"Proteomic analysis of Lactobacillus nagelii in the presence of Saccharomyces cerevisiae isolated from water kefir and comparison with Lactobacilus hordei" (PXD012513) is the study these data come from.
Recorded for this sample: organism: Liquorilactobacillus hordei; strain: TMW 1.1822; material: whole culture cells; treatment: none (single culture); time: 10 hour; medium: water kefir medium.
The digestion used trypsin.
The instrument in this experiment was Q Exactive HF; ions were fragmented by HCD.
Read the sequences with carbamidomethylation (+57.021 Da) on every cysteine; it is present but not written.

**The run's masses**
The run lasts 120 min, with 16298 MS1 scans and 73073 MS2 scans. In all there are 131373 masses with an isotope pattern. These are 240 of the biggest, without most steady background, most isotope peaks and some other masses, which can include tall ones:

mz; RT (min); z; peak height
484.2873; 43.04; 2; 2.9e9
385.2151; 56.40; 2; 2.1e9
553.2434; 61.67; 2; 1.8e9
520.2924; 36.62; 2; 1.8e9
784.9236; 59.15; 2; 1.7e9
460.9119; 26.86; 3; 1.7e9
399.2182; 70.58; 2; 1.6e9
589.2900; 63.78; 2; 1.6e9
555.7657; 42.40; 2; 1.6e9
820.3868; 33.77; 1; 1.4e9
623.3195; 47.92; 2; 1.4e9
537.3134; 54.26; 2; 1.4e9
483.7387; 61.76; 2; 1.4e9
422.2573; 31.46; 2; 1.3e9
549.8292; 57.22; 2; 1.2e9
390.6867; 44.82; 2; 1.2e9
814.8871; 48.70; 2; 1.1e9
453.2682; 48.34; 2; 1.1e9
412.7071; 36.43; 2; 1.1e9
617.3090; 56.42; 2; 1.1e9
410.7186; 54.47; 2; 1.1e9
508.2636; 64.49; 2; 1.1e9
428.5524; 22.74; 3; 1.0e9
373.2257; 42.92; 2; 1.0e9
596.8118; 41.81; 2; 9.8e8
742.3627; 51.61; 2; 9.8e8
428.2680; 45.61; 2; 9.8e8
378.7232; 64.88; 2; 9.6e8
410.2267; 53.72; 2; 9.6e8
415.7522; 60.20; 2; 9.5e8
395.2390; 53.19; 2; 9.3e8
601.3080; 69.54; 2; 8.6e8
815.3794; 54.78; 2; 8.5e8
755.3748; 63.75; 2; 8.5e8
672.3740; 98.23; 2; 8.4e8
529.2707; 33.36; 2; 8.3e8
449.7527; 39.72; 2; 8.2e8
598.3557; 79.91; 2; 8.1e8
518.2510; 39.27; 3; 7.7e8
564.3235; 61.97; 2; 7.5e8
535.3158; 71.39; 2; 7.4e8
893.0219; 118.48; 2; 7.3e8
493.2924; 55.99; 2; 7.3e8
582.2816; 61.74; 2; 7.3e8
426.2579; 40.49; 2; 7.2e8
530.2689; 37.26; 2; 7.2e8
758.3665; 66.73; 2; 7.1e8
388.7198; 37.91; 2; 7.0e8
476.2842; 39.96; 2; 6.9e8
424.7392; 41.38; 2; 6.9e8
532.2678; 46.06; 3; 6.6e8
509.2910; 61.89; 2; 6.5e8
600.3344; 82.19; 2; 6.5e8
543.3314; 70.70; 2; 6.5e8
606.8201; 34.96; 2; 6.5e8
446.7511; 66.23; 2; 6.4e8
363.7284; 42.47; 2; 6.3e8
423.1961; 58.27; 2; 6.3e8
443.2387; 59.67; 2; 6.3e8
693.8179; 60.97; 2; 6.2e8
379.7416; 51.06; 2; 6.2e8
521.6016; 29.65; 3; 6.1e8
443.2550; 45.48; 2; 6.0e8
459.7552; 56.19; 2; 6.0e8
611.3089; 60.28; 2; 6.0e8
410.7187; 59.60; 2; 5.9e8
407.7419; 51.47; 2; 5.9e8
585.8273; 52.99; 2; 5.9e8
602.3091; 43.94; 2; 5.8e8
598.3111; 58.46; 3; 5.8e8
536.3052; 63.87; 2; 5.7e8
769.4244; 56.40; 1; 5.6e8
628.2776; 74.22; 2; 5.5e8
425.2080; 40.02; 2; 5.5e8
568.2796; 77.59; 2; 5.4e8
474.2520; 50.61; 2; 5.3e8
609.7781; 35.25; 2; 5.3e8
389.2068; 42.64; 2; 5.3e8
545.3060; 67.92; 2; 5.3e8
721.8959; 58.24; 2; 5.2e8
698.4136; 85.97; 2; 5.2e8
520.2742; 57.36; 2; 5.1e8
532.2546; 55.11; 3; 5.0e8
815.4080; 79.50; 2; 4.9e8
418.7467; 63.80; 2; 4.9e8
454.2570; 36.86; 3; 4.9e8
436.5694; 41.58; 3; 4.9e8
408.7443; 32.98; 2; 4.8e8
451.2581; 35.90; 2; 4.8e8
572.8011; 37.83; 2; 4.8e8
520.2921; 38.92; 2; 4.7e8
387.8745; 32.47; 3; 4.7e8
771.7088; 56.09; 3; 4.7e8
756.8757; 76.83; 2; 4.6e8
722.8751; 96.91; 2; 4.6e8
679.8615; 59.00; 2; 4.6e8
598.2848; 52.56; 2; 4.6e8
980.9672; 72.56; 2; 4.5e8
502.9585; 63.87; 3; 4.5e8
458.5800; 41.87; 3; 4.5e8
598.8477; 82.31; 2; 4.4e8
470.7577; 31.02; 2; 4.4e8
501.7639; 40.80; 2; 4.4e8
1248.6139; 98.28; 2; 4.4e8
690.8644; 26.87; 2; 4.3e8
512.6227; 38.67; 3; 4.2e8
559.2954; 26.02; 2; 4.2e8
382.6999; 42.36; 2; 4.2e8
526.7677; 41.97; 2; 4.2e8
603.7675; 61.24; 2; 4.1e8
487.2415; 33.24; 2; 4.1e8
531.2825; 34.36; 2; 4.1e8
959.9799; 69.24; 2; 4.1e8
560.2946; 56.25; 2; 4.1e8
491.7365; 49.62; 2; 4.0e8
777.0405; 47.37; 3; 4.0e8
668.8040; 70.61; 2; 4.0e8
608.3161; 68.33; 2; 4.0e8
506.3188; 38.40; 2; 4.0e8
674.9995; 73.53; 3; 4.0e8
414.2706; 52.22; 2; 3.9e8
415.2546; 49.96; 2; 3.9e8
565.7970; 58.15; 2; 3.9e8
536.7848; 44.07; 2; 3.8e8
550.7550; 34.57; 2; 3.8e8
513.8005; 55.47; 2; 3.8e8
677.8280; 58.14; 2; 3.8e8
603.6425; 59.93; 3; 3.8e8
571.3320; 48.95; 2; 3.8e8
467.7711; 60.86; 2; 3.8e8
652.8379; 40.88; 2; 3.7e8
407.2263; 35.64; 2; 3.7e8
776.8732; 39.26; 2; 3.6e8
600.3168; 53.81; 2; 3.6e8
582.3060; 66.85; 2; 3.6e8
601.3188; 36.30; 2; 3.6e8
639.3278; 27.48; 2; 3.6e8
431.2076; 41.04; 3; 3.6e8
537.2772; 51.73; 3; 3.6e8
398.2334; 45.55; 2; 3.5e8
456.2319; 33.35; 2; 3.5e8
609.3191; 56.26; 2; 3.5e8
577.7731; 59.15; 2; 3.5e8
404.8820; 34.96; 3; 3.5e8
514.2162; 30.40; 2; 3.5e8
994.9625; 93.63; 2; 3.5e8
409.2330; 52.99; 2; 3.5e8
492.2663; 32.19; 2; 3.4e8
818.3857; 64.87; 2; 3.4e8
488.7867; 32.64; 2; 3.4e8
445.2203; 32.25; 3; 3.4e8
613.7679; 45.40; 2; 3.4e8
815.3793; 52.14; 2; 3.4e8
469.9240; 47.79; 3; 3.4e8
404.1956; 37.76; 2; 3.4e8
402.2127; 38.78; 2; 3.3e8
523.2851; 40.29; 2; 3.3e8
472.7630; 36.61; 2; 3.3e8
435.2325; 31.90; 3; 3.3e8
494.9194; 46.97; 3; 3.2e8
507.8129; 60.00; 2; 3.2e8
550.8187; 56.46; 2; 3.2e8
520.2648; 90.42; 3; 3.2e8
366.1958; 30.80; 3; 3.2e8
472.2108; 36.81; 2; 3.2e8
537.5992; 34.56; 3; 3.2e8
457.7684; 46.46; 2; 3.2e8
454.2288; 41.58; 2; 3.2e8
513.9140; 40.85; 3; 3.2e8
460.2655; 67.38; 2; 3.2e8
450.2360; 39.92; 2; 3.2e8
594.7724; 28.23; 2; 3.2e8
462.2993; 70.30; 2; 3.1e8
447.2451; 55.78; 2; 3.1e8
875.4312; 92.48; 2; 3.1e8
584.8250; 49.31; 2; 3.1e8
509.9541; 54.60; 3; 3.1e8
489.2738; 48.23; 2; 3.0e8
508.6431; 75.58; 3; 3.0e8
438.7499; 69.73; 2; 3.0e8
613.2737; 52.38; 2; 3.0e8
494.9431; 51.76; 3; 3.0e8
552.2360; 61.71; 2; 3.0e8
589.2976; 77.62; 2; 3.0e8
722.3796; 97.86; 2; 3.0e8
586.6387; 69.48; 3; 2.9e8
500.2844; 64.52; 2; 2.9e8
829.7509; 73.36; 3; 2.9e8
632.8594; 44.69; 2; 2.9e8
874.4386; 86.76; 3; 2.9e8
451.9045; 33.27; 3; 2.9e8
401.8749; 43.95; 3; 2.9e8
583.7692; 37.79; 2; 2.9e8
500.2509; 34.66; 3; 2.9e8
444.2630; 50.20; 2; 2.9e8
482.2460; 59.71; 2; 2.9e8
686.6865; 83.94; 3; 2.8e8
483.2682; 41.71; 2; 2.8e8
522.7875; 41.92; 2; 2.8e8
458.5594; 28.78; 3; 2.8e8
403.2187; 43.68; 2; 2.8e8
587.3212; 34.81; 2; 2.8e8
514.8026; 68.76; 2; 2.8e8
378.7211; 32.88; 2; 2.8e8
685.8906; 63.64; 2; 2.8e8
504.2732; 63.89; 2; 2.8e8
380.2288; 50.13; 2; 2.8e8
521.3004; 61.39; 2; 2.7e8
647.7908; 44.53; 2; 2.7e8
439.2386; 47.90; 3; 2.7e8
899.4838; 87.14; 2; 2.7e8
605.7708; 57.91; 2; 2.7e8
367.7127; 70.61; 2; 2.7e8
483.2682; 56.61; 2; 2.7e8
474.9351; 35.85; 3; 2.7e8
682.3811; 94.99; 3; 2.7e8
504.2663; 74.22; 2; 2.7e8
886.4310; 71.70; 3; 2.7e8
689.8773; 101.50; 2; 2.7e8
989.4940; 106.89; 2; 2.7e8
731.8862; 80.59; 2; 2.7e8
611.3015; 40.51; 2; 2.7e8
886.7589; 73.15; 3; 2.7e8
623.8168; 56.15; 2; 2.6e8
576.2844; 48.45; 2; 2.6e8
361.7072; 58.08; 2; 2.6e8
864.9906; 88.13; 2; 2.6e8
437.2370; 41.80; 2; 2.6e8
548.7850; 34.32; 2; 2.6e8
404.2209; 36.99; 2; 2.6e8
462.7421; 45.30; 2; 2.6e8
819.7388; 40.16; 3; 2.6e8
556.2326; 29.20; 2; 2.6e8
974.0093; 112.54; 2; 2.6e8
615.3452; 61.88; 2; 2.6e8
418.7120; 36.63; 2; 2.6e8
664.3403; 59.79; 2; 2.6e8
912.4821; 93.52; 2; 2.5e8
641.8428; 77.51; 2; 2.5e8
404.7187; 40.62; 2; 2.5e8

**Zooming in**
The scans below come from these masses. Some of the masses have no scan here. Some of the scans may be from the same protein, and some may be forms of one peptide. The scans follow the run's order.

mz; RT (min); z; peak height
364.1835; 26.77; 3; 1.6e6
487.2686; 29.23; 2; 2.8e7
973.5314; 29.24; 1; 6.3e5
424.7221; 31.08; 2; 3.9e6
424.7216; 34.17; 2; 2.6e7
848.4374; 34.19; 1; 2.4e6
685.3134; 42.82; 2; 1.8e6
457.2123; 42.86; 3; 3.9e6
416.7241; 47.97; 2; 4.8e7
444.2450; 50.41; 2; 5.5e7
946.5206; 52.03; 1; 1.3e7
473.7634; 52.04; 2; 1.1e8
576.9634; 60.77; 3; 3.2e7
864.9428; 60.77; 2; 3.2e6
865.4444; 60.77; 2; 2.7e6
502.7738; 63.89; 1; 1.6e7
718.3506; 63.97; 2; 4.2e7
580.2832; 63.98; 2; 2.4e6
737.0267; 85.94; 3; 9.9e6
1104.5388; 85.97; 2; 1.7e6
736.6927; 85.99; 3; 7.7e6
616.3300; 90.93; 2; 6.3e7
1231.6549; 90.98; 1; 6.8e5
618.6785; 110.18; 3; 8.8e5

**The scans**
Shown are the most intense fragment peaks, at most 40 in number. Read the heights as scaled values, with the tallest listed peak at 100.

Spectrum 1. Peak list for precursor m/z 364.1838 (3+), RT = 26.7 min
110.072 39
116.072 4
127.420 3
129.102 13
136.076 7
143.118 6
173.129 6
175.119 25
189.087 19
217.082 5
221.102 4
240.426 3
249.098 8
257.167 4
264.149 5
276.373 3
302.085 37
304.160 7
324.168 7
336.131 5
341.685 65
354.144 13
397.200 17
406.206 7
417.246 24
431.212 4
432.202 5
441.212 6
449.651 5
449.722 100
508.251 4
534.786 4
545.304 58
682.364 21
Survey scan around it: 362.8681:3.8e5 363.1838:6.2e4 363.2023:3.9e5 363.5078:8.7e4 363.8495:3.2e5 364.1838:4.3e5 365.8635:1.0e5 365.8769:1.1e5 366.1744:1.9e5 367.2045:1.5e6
Putative IDs: no peptide assigned

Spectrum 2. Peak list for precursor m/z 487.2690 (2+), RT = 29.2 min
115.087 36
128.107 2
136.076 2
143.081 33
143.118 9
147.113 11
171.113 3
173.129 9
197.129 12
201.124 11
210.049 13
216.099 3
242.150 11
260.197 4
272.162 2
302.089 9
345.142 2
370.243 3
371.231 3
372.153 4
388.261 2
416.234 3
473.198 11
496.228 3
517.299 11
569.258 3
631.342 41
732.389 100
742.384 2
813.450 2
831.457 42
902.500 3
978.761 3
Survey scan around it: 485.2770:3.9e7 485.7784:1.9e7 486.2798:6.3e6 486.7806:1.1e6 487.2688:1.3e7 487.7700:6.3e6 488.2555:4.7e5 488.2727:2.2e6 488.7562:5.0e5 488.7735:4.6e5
Putative IDs:
1. AAVTNEQIK (99%)
From: Aspartyl-tRNA amidotransferase (BSQ49_06545, A0A3Q8C9J4, Liquorilactobacillus hordei)
Labelled peaks: 115.087 a2; 143.081 b2; 143.118 internal AV-CO; 147.113 y1; 171.113 internal AV; 173.129 internal VT-CO; 201.124 internal VT; 216.099 internal TN; 242.150 b3; 260.197 y2; 272.162 internal AVT; 345.142 internal TNE; 370.243 y3-H2O; 371.231 y3-NH3; 372.153 internal NEQ; 416.234 y7²⁺; 473.198 internal TNEQ; 517.299 y4; 569.258 b6-NH3; 631.342 y5; 732.389 y6; 813.450 y7-H2O; 831.457 y7; 902.500 y8

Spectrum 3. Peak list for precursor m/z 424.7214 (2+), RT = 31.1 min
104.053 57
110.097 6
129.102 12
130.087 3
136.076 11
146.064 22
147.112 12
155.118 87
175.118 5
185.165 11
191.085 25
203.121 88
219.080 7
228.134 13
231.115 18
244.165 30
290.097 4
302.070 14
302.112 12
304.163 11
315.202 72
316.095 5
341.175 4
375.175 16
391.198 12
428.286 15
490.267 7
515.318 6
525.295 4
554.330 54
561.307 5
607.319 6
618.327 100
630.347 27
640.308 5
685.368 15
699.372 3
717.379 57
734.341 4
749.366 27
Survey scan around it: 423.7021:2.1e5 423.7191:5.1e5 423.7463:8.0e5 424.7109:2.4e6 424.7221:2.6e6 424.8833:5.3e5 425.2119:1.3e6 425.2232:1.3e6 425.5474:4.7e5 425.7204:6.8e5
Putative IDs:
1. VMGAVM[+15.9949]PK (99%)
From: Aspartyl-tRNA amidotransferase (BSQ49_06545, A0A3Q8C9J4, Liquorilactobacillus hordei)
Labelled peaks: 104.053 immonium M; 129.102 y1-H2O; 130.087 y1-NH3; 147.112 y1; 203.121 a2; 228.134 internal GAV; 231.115 b2; 244.165 y2; 391.198 y3; 490.267 y4; 554.330 y6-CH4SO; 561.307 y5; 618.327 y6; 685.368 y7-CH4SO; 749.366 y7

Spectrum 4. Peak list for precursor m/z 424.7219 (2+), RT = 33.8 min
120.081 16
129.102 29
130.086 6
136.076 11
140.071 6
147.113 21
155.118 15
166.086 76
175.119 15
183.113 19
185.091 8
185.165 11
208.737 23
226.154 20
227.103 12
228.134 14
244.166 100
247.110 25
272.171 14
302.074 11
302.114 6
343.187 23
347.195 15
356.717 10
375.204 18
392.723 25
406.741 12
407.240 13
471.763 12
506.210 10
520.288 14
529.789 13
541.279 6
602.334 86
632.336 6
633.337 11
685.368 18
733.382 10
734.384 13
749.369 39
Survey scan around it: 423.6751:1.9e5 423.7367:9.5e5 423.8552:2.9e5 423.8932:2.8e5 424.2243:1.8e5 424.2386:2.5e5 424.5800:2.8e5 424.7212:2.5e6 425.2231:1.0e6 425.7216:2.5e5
Same precursor as scan 3, but 3 min later. A modification may sit on another residue here, which would move the fragments between the two sites. Recurring here: that scan's y1, y2 and y7.
Putative IDs:
1. VM[+15.9949]GAVMPK (99%)
From: Aspartyl-tRNA amidotransferase (BSQ49_06545, A0A3Q8C9J4, Liquorilactobacillus hordei)
Labelled peaks: 129.102 y1-H2O; 130.086 y1-NH3; 147.113 y1; 183.113 b2-CH4SO; 226.154 y2-H2O; 228.134 internal GAV; 244.166 y2; 247.110 b2; 375.204 y3; 392.723 prec-CH4SO²⁺; 541.279 b6-CH4SO; 602.334 y6; 685.368 y7-CH4SO; 749.369 y7

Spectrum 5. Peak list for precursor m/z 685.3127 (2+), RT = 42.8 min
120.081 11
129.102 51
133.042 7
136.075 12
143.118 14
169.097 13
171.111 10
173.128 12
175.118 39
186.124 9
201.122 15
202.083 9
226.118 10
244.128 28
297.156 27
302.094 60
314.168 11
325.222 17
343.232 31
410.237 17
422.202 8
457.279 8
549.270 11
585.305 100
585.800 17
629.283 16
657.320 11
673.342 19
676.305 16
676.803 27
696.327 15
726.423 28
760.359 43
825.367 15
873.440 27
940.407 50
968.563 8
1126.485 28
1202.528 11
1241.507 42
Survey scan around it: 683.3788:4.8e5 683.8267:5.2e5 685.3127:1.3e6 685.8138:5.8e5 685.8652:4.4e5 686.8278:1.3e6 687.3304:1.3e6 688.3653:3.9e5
Putative IDs:
1. KDSVDEFTSADR (99%)
From: Aspartyl-tRNA amidotransferase (BSQ49_06545, A0A3Q8C9J4, Liquorilactobacillus hordei)
Labelled peaks: 120.081 immonium F; 175.118 y1; 226.118 b2-H2O; 244.128 b2; 549.270 y5; 676.305 prec-H2O²⁺; 676.803 prec-NH3²⁺; 696.327 y6; 825.367 y7; 940.407 y8; 1126.485 y10; 1241.507 y11

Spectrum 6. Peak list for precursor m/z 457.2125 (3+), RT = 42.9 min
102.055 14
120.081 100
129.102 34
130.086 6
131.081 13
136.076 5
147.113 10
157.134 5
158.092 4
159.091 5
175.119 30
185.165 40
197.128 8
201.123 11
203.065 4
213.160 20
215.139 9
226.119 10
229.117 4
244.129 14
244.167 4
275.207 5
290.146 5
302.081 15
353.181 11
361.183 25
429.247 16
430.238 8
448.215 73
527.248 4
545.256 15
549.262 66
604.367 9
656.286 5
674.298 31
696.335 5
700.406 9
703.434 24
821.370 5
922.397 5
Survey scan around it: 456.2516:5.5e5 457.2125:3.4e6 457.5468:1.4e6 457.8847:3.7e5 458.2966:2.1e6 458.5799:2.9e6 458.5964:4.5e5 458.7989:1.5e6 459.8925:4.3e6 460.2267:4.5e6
Same neutral mass as scan 5, in a different charge state and at about the same time. Shared peaks include that scan's b2, y1, y5 and y6.
Putative IDs:
1. KDSVDEFTSADR (99%)
From: Aspartyl-tRNA amidotransferase (BSQ49_06545, A0A3Q8C9J4, Liquorilactobacillus hordei)
Labelled peaks: 102.055 immonium E; 120.081 immonium F; 158.092 y1-NH3; 175.119 y1; 203.065 internal DS; 226.119 b2-H2O; 244.129 b2; 290.146 y2; 361.183 y3; 448.215 y4; 527.248 b5-H2O; 545.256 b5; 549.262 y5; 656.286 b6-H2O; 674.298 b6; 696.335 y6; 821.370 b7; 922.397 y8-H2O

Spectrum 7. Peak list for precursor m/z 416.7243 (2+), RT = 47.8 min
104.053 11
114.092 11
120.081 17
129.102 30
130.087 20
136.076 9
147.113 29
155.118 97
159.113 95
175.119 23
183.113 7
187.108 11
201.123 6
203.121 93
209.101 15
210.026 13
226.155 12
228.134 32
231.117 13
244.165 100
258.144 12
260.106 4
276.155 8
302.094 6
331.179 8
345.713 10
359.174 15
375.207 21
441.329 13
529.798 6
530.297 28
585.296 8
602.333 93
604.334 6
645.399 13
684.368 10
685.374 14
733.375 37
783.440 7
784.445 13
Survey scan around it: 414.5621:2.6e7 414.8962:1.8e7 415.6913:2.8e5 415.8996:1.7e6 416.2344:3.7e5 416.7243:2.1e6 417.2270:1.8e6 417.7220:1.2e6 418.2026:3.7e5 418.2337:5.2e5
Against scan 3, this peptide measures about 15.99 Da lighter. Shared peaks include that scan's b2, y1 and y2. Shifted by that mass: scan 3's y3 to 375.207, y6 to 602.333, y7 to 733.375.
Putative IDs:
1. VMGAVMPK (99%)
From: Aspartyl-tRNA amidotransferase (BSQ49_06545, A0A3Q8C9J4, Liquorilactobacillus hordei)
Labelled peaks: 104.053 immonium M; 129.102 y1-H2O; 130.087 y1-NH3; 147.113 y1; 203.121 a2; 226.155 y2-H2O; 228.134 internal GAV; 231.117 b2; 244.165 y2; 260.106 internal MGA; 331.179 a4; 359.174 b4; 375.207 y3; 602.333 y6; 733.375 y7

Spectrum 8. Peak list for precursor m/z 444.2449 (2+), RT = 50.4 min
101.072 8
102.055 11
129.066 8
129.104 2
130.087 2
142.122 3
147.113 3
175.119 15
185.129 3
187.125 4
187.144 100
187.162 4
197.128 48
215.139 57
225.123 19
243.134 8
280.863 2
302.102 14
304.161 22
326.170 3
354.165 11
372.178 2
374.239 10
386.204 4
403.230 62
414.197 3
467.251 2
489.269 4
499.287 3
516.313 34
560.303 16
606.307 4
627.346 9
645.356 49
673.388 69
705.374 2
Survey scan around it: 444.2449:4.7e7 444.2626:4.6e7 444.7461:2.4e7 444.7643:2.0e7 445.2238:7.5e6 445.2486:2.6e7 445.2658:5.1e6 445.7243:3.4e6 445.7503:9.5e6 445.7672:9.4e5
Putative IDs:
1. EIEIVER (99%)
From: Aspartyl-tRNA amidotransferase (BSQ49_06545, A0A3Q8C9J4, Liquorilactobacillus hordei)
Labelled peaks: 102.055 a1; 175.119 y1; 215.139 a2; 225.123 b2-H2O; 243.134 b2; 304.161 y2; 354.165 b3-H2O; 372.178 b3; 386.204 y3-NH3; 403.230 y3; 467.251 b4-H2O; 499.287 y4-NH3; 516.313 y4; 627.346 y5-H2O; 645.356 y5
Likely co-fragmented peptide: TIIADGGIK/2 at m/z 444.26, with 147.113 y1; 374.239 y4; 489.269 y5; 560.303 y6; 673.388 y7

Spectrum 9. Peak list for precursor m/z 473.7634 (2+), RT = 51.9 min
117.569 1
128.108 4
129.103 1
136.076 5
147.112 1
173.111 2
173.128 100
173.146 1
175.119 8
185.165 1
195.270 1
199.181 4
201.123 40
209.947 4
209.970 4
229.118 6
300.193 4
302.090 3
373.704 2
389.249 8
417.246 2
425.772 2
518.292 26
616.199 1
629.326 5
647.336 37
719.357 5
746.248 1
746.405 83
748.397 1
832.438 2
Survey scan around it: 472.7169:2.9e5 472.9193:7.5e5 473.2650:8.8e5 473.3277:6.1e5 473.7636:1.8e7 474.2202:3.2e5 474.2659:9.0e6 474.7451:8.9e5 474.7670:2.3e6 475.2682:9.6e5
Putative IDs:
1. SIVEETIR (99%)
From: Aspartyl-tRNA amidotransferase (BSQ49_06545, A0A3Q8C9J4, Liquorilactobacillus hordei)
Labelled peaks: 173.128 a2; 175.119 y1; 201.123 b2; 229.118 internal VE; 300.193 b3; 373.704 y6²⁺; 389.249 y3; 518.292 y4; 629.326 y5-H2O; 647.336 y5; 746.405 y6

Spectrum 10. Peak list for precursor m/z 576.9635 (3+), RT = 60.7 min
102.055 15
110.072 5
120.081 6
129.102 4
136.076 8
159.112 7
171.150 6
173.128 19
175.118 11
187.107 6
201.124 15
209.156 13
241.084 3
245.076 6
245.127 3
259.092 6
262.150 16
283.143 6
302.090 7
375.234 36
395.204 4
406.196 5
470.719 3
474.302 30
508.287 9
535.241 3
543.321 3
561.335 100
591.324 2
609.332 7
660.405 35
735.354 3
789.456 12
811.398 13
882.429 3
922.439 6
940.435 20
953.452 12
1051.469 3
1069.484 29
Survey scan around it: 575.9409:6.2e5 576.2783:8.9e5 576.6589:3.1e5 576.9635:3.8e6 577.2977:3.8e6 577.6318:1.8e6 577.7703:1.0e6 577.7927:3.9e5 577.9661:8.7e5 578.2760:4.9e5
Putative IDs:
1. VGHTLTSDEEVSVLSR (99%)
From: Aspartyl-tRNA amidotransferase (BSQ49_06545, A0A3Q8C9J4, Liquorilactobacillus hordei)
Labelled peaks: 102.055 immonium E; 110.072 immonium H; 129.102 a2; 159.112 internal VS-CO; 173.128 internal LS-CO; 175.118 y1; 187.107 internal VS; 201.124 internal LS; 241.084 internal EE-H2O; 245.076 internal DE; 245.127 y2-NH3; 259.092 internal EE; 262.150 y2; 375.234 y3; 395.204 b4; 406.196 b8²⁺; 470.719 b9²⁺; 474.302 y4; 508.287 b5; 535.241 b10²⁺; 543.321 y5-H2O; 561.335 y5; 591.324 b6-H2O; 609.332 b6; 660.405 y6; 789.456 y7; 811.398 b8; 922.439 b9-H2O; 940.435 b9; 1051.469 b10-H2O; 1069.484 b10

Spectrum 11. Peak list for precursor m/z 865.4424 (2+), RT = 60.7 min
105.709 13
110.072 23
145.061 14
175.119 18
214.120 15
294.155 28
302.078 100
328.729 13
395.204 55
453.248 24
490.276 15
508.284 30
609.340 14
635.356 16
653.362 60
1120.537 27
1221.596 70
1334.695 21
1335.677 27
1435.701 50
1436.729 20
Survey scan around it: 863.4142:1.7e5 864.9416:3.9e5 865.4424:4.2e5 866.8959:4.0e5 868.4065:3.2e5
Putative IDs:
1. VGHTLTSDEEVSVLSR as its M+1 isotope (90%)
From: Aspartyl-tRNA amidotransferase (BSQ49_06545, A0A3Q8C9J4, Liquorilactobacillus hordei)
Labelled peaks: 110.072 immonium H; 175.119 y1; 294.155 b3; 395.204 b4; 453.248 internal HTLT; 490.276 b5-H2O; 508.284 b5; 609.340 b6; 1120.537 y10; 1221.596 y11; 1334.695 y12; 1435.701 y13

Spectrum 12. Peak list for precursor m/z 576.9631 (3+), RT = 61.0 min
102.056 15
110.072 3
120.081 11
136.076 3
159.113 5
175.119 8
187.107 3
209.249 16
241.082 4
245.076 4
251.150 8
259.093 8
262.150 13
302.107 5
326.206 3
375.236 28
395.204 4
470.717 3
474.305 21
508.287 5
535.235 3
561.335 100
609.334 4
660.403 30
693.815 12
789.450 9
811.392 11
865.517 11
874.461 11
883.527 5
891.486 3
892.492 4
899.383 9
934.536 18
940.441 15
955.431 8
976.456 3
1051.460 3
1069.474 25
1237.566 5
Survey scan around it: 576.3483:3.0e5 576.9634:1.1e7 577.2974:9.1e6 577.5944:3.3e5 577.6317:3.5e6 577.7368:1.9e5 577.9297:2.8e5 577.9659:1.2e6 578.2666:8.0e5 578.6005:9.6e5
The same precursor as scan 10 and at about the same time. Recurring here: that scan's b10²⁺, y1, y2, y3, y4, y5, y6 and y7.
Putative IDs:
1. VGHTLTSDEEVSVLSR (99%)
From: Aspartyl-tRNA amidotransferase (BSQ49_06545, A0A3Q8C9J4, Liquorilactobacillus hordei)
Labelled peaks: 102.056 immonium E; 110.072 immonium H; 159.113 internal VS-CO; 175.119 y1; 187.107 internal VS; 241.082 internal EE-H2O; 245.076 internal DE; 259.093 internal EE; 262.150 y2; 375.236 y3; 395.204 b4; 470.717 b9²⁺; 474.305 y4; 508.287 b5; 535.235 b10²⁺; 561.335 y5; 609.334 b6; 660.403 y6; 789.450 y7; 811.392 b8; 940.441 b9; 1051.460 b10-H2O; 1069.474 b10; 1237.566 b12-H2O

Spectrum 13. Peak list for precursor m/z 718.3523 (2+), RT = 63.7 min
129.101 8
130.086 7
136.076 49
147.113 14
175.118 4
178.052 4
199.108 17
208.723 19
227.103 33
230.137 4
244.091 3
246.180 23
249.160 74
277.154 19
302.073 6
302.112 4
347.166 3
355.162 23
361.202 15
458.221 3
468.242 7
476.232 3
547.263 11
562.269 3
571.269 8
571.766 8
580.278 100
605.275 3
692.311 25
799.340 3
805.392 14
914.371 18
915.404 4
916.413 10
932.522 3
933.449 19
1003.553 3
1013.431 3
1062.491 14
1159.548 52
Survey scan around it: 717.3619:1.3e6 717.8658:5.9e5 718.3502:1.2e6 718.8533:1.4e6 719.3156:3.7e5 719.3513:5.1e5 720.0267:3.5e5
Putative IDs:
1. YLPEQLSEDDVK (99%)
From: Aspartyl-tRNA amidotransferase (BSQ49_06545, A0A3Q8C9J4, Liquorilactobacillus hordei)
Labelled peaks: 129.101 y1-H2O; 130.086 y1-NH3; 136.076 immonium Y; 147.113 y1; 199.108 internal PE-CO; 227.103 internal PE; 246.180 y2; 249.160 a2; 277.154 b2; 355.162 internal PEQ; 458.221 y4-H2O; 468.242 internal LPEQ; 476.232 y4; 571.269 y10-H2O²⁺; 571.766 y10-NH3²⁺; 580.278 y10²⁺; 605.275 y5; 692.311 y6; 805.392 y7; 933.449 y8; 1062.491 y9; 1159.548 y10

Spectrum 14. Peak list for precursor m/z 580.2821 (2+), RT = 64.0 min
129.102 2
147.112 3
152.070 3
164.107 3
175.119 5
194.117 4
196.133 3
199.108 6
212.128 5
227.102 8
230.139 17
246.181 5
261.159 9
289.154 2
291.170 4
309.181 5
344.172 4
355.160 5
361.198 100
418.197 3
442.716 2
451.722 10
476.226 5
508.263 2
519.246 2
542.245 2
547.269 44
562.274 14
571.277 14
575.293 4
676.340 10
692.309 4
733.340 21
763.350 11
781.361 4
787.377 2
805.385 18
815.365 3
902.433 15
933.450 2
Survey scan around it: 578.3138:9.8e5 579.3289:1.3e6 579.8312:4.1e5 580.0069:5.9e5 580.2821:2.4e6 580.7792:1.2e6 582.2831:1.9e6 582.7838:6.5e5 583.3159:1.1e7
Compared with scan 13, the neutral mass is about 276.14 Da lighter. The two peak together, so the shorter may have broken off the longer in the ion source. Recurring here: that scan's y1, y2, y6, y7 and y8.
Putative IDs:
1. PEQLSEDDVK (90%)
From: Aspartyl-tRNA amidotransferase (BSQ49_06545, A0A3Q8C9J4, Liquorilactobacillus hordei)
Labelled peaks: 129.102 y1-H2O; 147.112 y1; 199.108 a2; 227.102 b2; 246.181 y2; 355.160 b3; 571.277 prec-H2O²⁺; 692.309 y6; 787.377 y7-H2O; 805.385 y7; 933.450 y8

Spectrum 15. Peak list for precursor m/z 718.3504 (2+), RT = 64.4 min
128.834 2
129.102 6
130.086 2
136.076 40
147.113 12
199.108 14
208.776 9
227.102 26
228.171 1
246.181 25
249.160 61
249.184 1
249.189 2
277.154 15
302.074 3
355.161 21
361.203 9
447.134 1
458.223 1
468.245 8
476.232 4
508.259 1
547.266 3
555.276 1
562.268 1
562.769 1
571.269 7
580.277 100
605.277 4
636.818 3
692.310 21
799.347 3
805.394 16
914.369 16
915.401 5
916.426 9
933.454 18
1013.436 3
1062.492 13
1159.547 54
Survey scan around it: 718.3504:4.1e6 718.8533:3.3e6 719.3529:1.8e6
Same precursor as scan 13. Recurring here: that scan's y4, y5, y6, y7, y8, y9, y10 and y10²⁺.
Putative IDs:
1. YLPEQLSEDDVK (99%)
From: Aspartyl-tRNA amidotransferase (BSQ49_06545, A0A3Q8C9J4, Liquorilactobacillus hordei)
Labelled peaks: 129.102 y1-H2O; 130.086 y1-NH3; 136.076 immonium Y; 147.113 y1; 199.108 internal PE-CO; 227.102 internal PE; 228.171 y2-H2O; 246.181 y2; 249.160 a2; 277.154 b2; 355.161 internal PEQ; 447.134 internal SEDD; 458.223 y4-H2O; 468.245 internal LPEQ; 476.232 y4; 555.276 internal PEQLS; 571.269 y10-H2O²⁺; 580.277 y10²⁺; 605.277 y5; 636.818 y11²⁺; 692.310 y6; 805.394 y7; 916.426 y8-NH3; 933.454 y8; 1062.492 y9; 1159.547 y10

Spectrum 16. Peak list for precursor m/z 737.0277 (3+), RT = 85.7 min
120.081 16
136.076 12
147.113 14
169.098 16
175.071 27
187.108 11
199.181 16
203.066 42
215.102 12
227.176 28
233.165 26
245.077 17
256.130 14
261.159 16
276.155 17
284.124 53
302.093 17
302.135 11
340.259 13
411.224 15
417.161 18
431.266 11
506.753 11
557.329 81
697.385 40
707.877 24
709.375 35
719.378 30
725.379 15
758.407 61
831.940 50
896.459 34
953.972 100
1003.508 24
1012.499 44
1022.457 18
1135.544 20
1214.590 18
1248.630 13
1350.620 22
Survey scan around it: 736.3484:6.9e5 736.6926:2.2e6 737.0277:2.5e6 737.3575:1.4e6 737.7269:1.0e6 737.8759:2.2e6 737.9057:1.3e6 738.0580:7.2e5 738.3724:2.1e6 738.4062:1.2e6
Putative IDs:
1. DSVDEFTSADRTDLVPALEK as its M+1 isotope (90%)
From: Aspartyl-tRNA amidotransferase (BSQ49_06545, A0A3Q8C9J4, Liquorilactobacillus hordei)
Labelled peaks: 120.081 immonium F; 147.113 y1; 169.098 internal PA; 175.071 a2; 187.108 internal SV; 203.066 b2; 215.102 internal VD; 245.077 internal DE; 276.155 y2; 284.124 b3-H2O; 302.135 b3; 411.224 internal PALE; 417.161 b4; 557.329 y5; 707.877 y13²⁺; 758.407 y14²⁺; 831.940 y15²⁺; 896.459 y16²⁺; 953.972 y17²⁺; 1003.508 y18²⁺

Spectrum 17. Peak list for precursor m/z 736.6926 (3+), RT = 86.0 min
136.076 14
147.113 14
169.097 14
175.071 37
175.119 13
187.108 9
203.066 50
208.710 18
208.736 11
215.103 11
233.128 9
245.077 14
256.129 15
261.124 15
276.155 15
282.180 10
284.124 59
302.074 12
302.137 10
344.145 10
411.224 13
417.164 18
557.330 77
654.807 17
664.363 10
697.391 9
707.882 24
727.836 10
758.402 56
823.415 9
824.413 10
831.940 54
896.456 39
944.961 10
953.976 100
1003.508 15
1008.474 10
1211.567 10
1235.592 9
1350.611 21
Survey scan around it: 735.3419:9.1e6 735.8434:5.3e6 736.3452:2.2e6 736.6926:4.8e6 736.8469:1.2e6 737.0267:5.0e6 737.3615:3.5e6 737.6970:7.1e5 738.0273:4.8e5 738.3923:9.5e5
Putative IDs:
1. DSVDEFTSADRTDLVPALEK (99%)
From: Aspartyl-tRNA amidotransferase (BSQ49_06545, A0A3Q8C9J4, Liquorilactobacillus hordei)
Labelled peaks: 147.113 y1; 169.097 internal PA; 175.071 a2; 187.108 internal SV; 203.066 b2; 215.103 internal VD; 245.077 internal DE; 276.155 y2; 282.180 internal PAL; 284.124 b3-H2O; 302.137 b3; 344.145 internal VDE; 411.224 internal PALE; 417.164 b4; 557.330 y5; 664.363 y12²⁺; 707.882 y13²⁺; 758.402 y14²⁺; 831.940 y15²⁺; 896.456 y16²⁺; 944.961 y17-H2O²⁺; 953.976 y17²⁺; 1003.508 y18²⁺

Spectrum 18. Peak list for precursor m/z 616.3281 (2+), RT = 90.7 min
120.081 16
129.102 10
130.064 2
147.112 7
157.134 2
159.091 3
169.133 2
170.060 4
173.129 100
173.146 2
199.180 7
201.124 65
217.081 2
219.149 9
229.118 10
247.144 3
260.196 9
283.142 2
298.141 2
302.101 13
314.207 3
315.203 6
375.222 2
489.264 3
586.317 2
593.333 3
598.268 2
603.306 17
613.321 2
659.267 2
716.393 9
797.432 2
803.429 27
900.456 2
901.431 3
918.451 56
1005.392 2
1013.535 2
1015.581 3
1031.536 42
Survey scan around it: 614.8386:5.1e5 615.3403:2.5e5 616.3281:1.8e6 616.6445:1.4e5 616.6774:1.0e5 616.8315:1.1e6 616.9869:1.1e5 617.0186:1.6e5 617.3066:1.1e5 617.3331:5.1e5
Putative IDs:
1. SLLDSLNNDLK (99%)
From: Aspartyl-tRNA amidotransferase (BSQ49_06545, A0A3Q8C9J4, Liquorilactobacillus hordei)
Labelled peaks: 129.102 y1-H2O; 147.112 y1; 173.129 a2; 201.124 b2; 229.118 internal LD; 260.196 y2; 314.207 b3; 375.222 y3; 489.264 y4; 603.306 y5; 716.393 y6; 803.429 y7; 901.431 y8-NH3; 918.451 y8; 1013.535 y9-H2O; 1031.536 y9

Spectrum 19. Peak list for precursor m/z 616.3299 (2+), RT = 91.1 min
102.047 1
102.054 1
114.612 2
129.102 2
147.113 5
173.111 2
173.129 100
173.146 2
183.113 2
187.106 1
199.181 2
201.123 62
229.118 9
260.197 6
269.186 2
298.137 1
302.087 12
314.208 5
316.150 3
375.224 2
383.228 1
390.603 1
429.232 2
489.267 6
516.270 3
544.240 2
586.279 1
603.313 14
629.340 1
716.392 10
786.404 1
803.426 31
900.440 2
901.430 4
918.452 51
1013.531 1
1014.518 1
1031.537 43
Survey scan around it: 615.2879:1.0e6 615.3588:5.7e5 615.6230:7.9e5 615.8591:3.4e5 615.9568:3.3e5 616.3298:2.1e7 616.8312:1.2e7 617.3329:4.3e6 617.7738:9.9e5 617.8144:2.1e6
The same precursor as scan 18 and at about the same time. The peaks in common include that scan's y2, y3, y4, y5, y6, y7, y8 and y9.
Putative IDs:
1. SLLDSLNNDLK (99%)
From: Aspartyl-tRNA amidotransferase (BSQ49_06545, A0A3Q8C9J4, Liquorilactobacillus hordei)
Labelled peaks: 129.102 y1-H2O; 147.113 y1; 173.129 a2; 183.113 b2-H2O; 201.123 b2; 229.118 internal LD; 260.197 y2; 298.137 internal LDS-H2O; 314.208 b3; 316.150 internal LDS; 375.224 y3; 429.232 b4; 489.267 y4; 516.270 b5; 586.279 y5-NH3; 603.313 y5; 716.392 y6; 786.404 y7-NH3; 803.426 y7; 900.440 y8-H2O; 901.430 y8-NH3; 918.452 y8; 1013.531 y9-H2O; 1014.518 y9-NH3; 1031.537 y9

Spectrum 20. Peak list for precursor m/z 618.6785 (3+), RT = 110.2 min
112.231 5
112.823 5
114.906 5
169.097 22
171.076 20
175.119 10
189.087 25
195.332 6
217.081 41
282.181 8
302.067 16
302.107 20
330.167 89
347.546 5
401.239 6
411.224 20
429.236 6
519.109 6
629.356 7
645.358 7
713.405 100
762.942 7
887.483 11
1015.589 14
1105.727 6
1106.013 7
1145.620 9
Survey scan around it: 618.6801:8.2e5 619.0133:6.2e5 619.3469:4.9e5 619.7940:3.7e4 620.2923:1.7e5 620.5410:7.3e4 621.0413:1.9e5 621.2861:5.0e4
Putative IDs:
1. TDLVPALEKEIEIVER (99%)
From: Aspartyl-tRNA amidotransferase (BSQ49_06545, A0A3Q8C9J4, Liquorilactobacillus hordei)
Labelled peaks: 169.097 internal PA; 175.119 y1; 189.087 a2; 217.081 b2; 282.181 internal PAL; 330.167 b3; 401.239 a4; 411.224 b4-H2O; 429.236 b4; 629.356 y10²⁺; 645.358 y5; 713.405 y12²⁺; 762.942 y13²⁺; 887.483 y7; 1015.589 y8

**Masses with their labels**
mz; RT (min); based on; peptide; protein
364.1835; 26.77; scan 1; unknown; -
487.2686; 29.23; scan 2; AAVTNEQIK; Aspartyl-tRNA amidotransferase (A0A3Q8C9J4)
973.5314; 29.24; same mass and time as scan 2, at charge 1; AAVTNEQIK; Aspartyl-tRNA amidotransferase (A0A3Q8C9J4)
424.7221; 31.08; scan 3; VMGAVM[+15.9949]PK; Aspartyl-tRNA amidotransferase (A0A3Q8C9J4)
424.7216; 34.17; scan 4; VM[+15.9949]GAVMPK; Aspartyl-tRNA amidotransferase (A0A3Q8C9J4)
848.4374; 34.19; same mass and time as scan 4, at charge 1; VM[+15.9949]GAVMPK; Aspartyl-tRNA amidotransferase (A0A3Q8C9J4)
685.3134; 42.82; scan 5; KDSVDEFTSADR; Aspartyl-tRNA amidotransferase (A0A3Q8C9J4)
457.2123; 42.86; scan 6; KDSVDEFTSADR; Aspartyl-tRNA amidotransferase (A0A3Q8C9J4)
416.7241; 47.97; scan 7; VMGAVMPK; Aspartyl-tRNA amidotransferase (A0A3Q8C9J4)
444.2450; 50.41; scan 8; EIEIVER; Aspartyl-tRNA amidotransferase (A0A3Q8C9J4)
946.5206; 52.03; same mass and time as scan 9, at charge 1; SIVEETIR; Aspartyl-tRNA amidotransferase (A0A3Q8C9J4)
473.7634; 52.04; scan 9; SIVEETIR; Aspartyl-tRNA amidotransferase (A0A3Q8C9J4)
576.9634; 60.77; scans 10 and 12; VGHTLTSDEEVSVLSR; Aspartyl-tRNA amidotransferase (A0A3Q8C9J4)
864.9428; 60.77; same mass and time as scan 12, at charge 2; VGHTLTSDEEVSVLSR; Aspartyl-tRNA amidotransferase (A0A3Q8C9J4)
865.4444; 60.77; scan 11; VGHTLTSDEEVSVLSR as its M+1 isotope; Aspartyl-tRNA amidotransferase (A0A3Q8C9J4)
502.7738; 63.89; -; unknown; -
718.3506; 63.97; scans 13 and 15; YLPEQLSEDDVK; Aspartyl-tRNA amidotransferase (A0A3Q8C9J4)
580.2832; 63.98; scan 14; PEQLSEDDVK; Aspartyl-tRNA amidotransferase (A0A3Q8C9J4)
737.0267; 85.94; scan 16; DSVDEFTSADRTDLVPALEK as its M+1 isotope; Aspartyl-tRNA amidotransferase (A0A3Q8C9J4)
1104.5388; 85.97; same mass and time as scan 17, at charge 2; DSVDEFTSADRTDLVPALEK; Aspartyl-tRNA amidotransferase (A0A3Q8C9J4)
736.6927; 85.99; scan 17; DSVDEFTSADRTDLVPALEK; Aspartyl-tRNA amidotransferase (A0A3Q8C9J4)
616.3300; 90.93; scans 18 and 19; SLLDSLNNDLK; Aspartyl-tRNA amidotransferase (A0A3Q8C9J4)
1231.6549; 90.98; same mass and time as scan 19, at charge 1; SLLDSLNNDLK; Aspartyl-tRNA amidotransferase (A0A3Q8C9J4)
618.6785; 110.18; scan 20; TDLVPALEKEIEIVER; Aspartyl-tRNA amidotransferase (A0A3Q8C9J4)

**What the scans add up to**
- Scans 2, 3, 4, 5, 6, 7, 8, 9, 10, 11, 12, 13, 14, 15, 16, 17, 18, 19 and 20: 11 peptides of Aspartyl-tRNA amidotransferase (BSQ49_06545, A0A3Q8C9J4, Liquorilactobacillus hordei). These scans cover residues 2-12, 31-55, 61-108 and 121-128 of its 147 residues.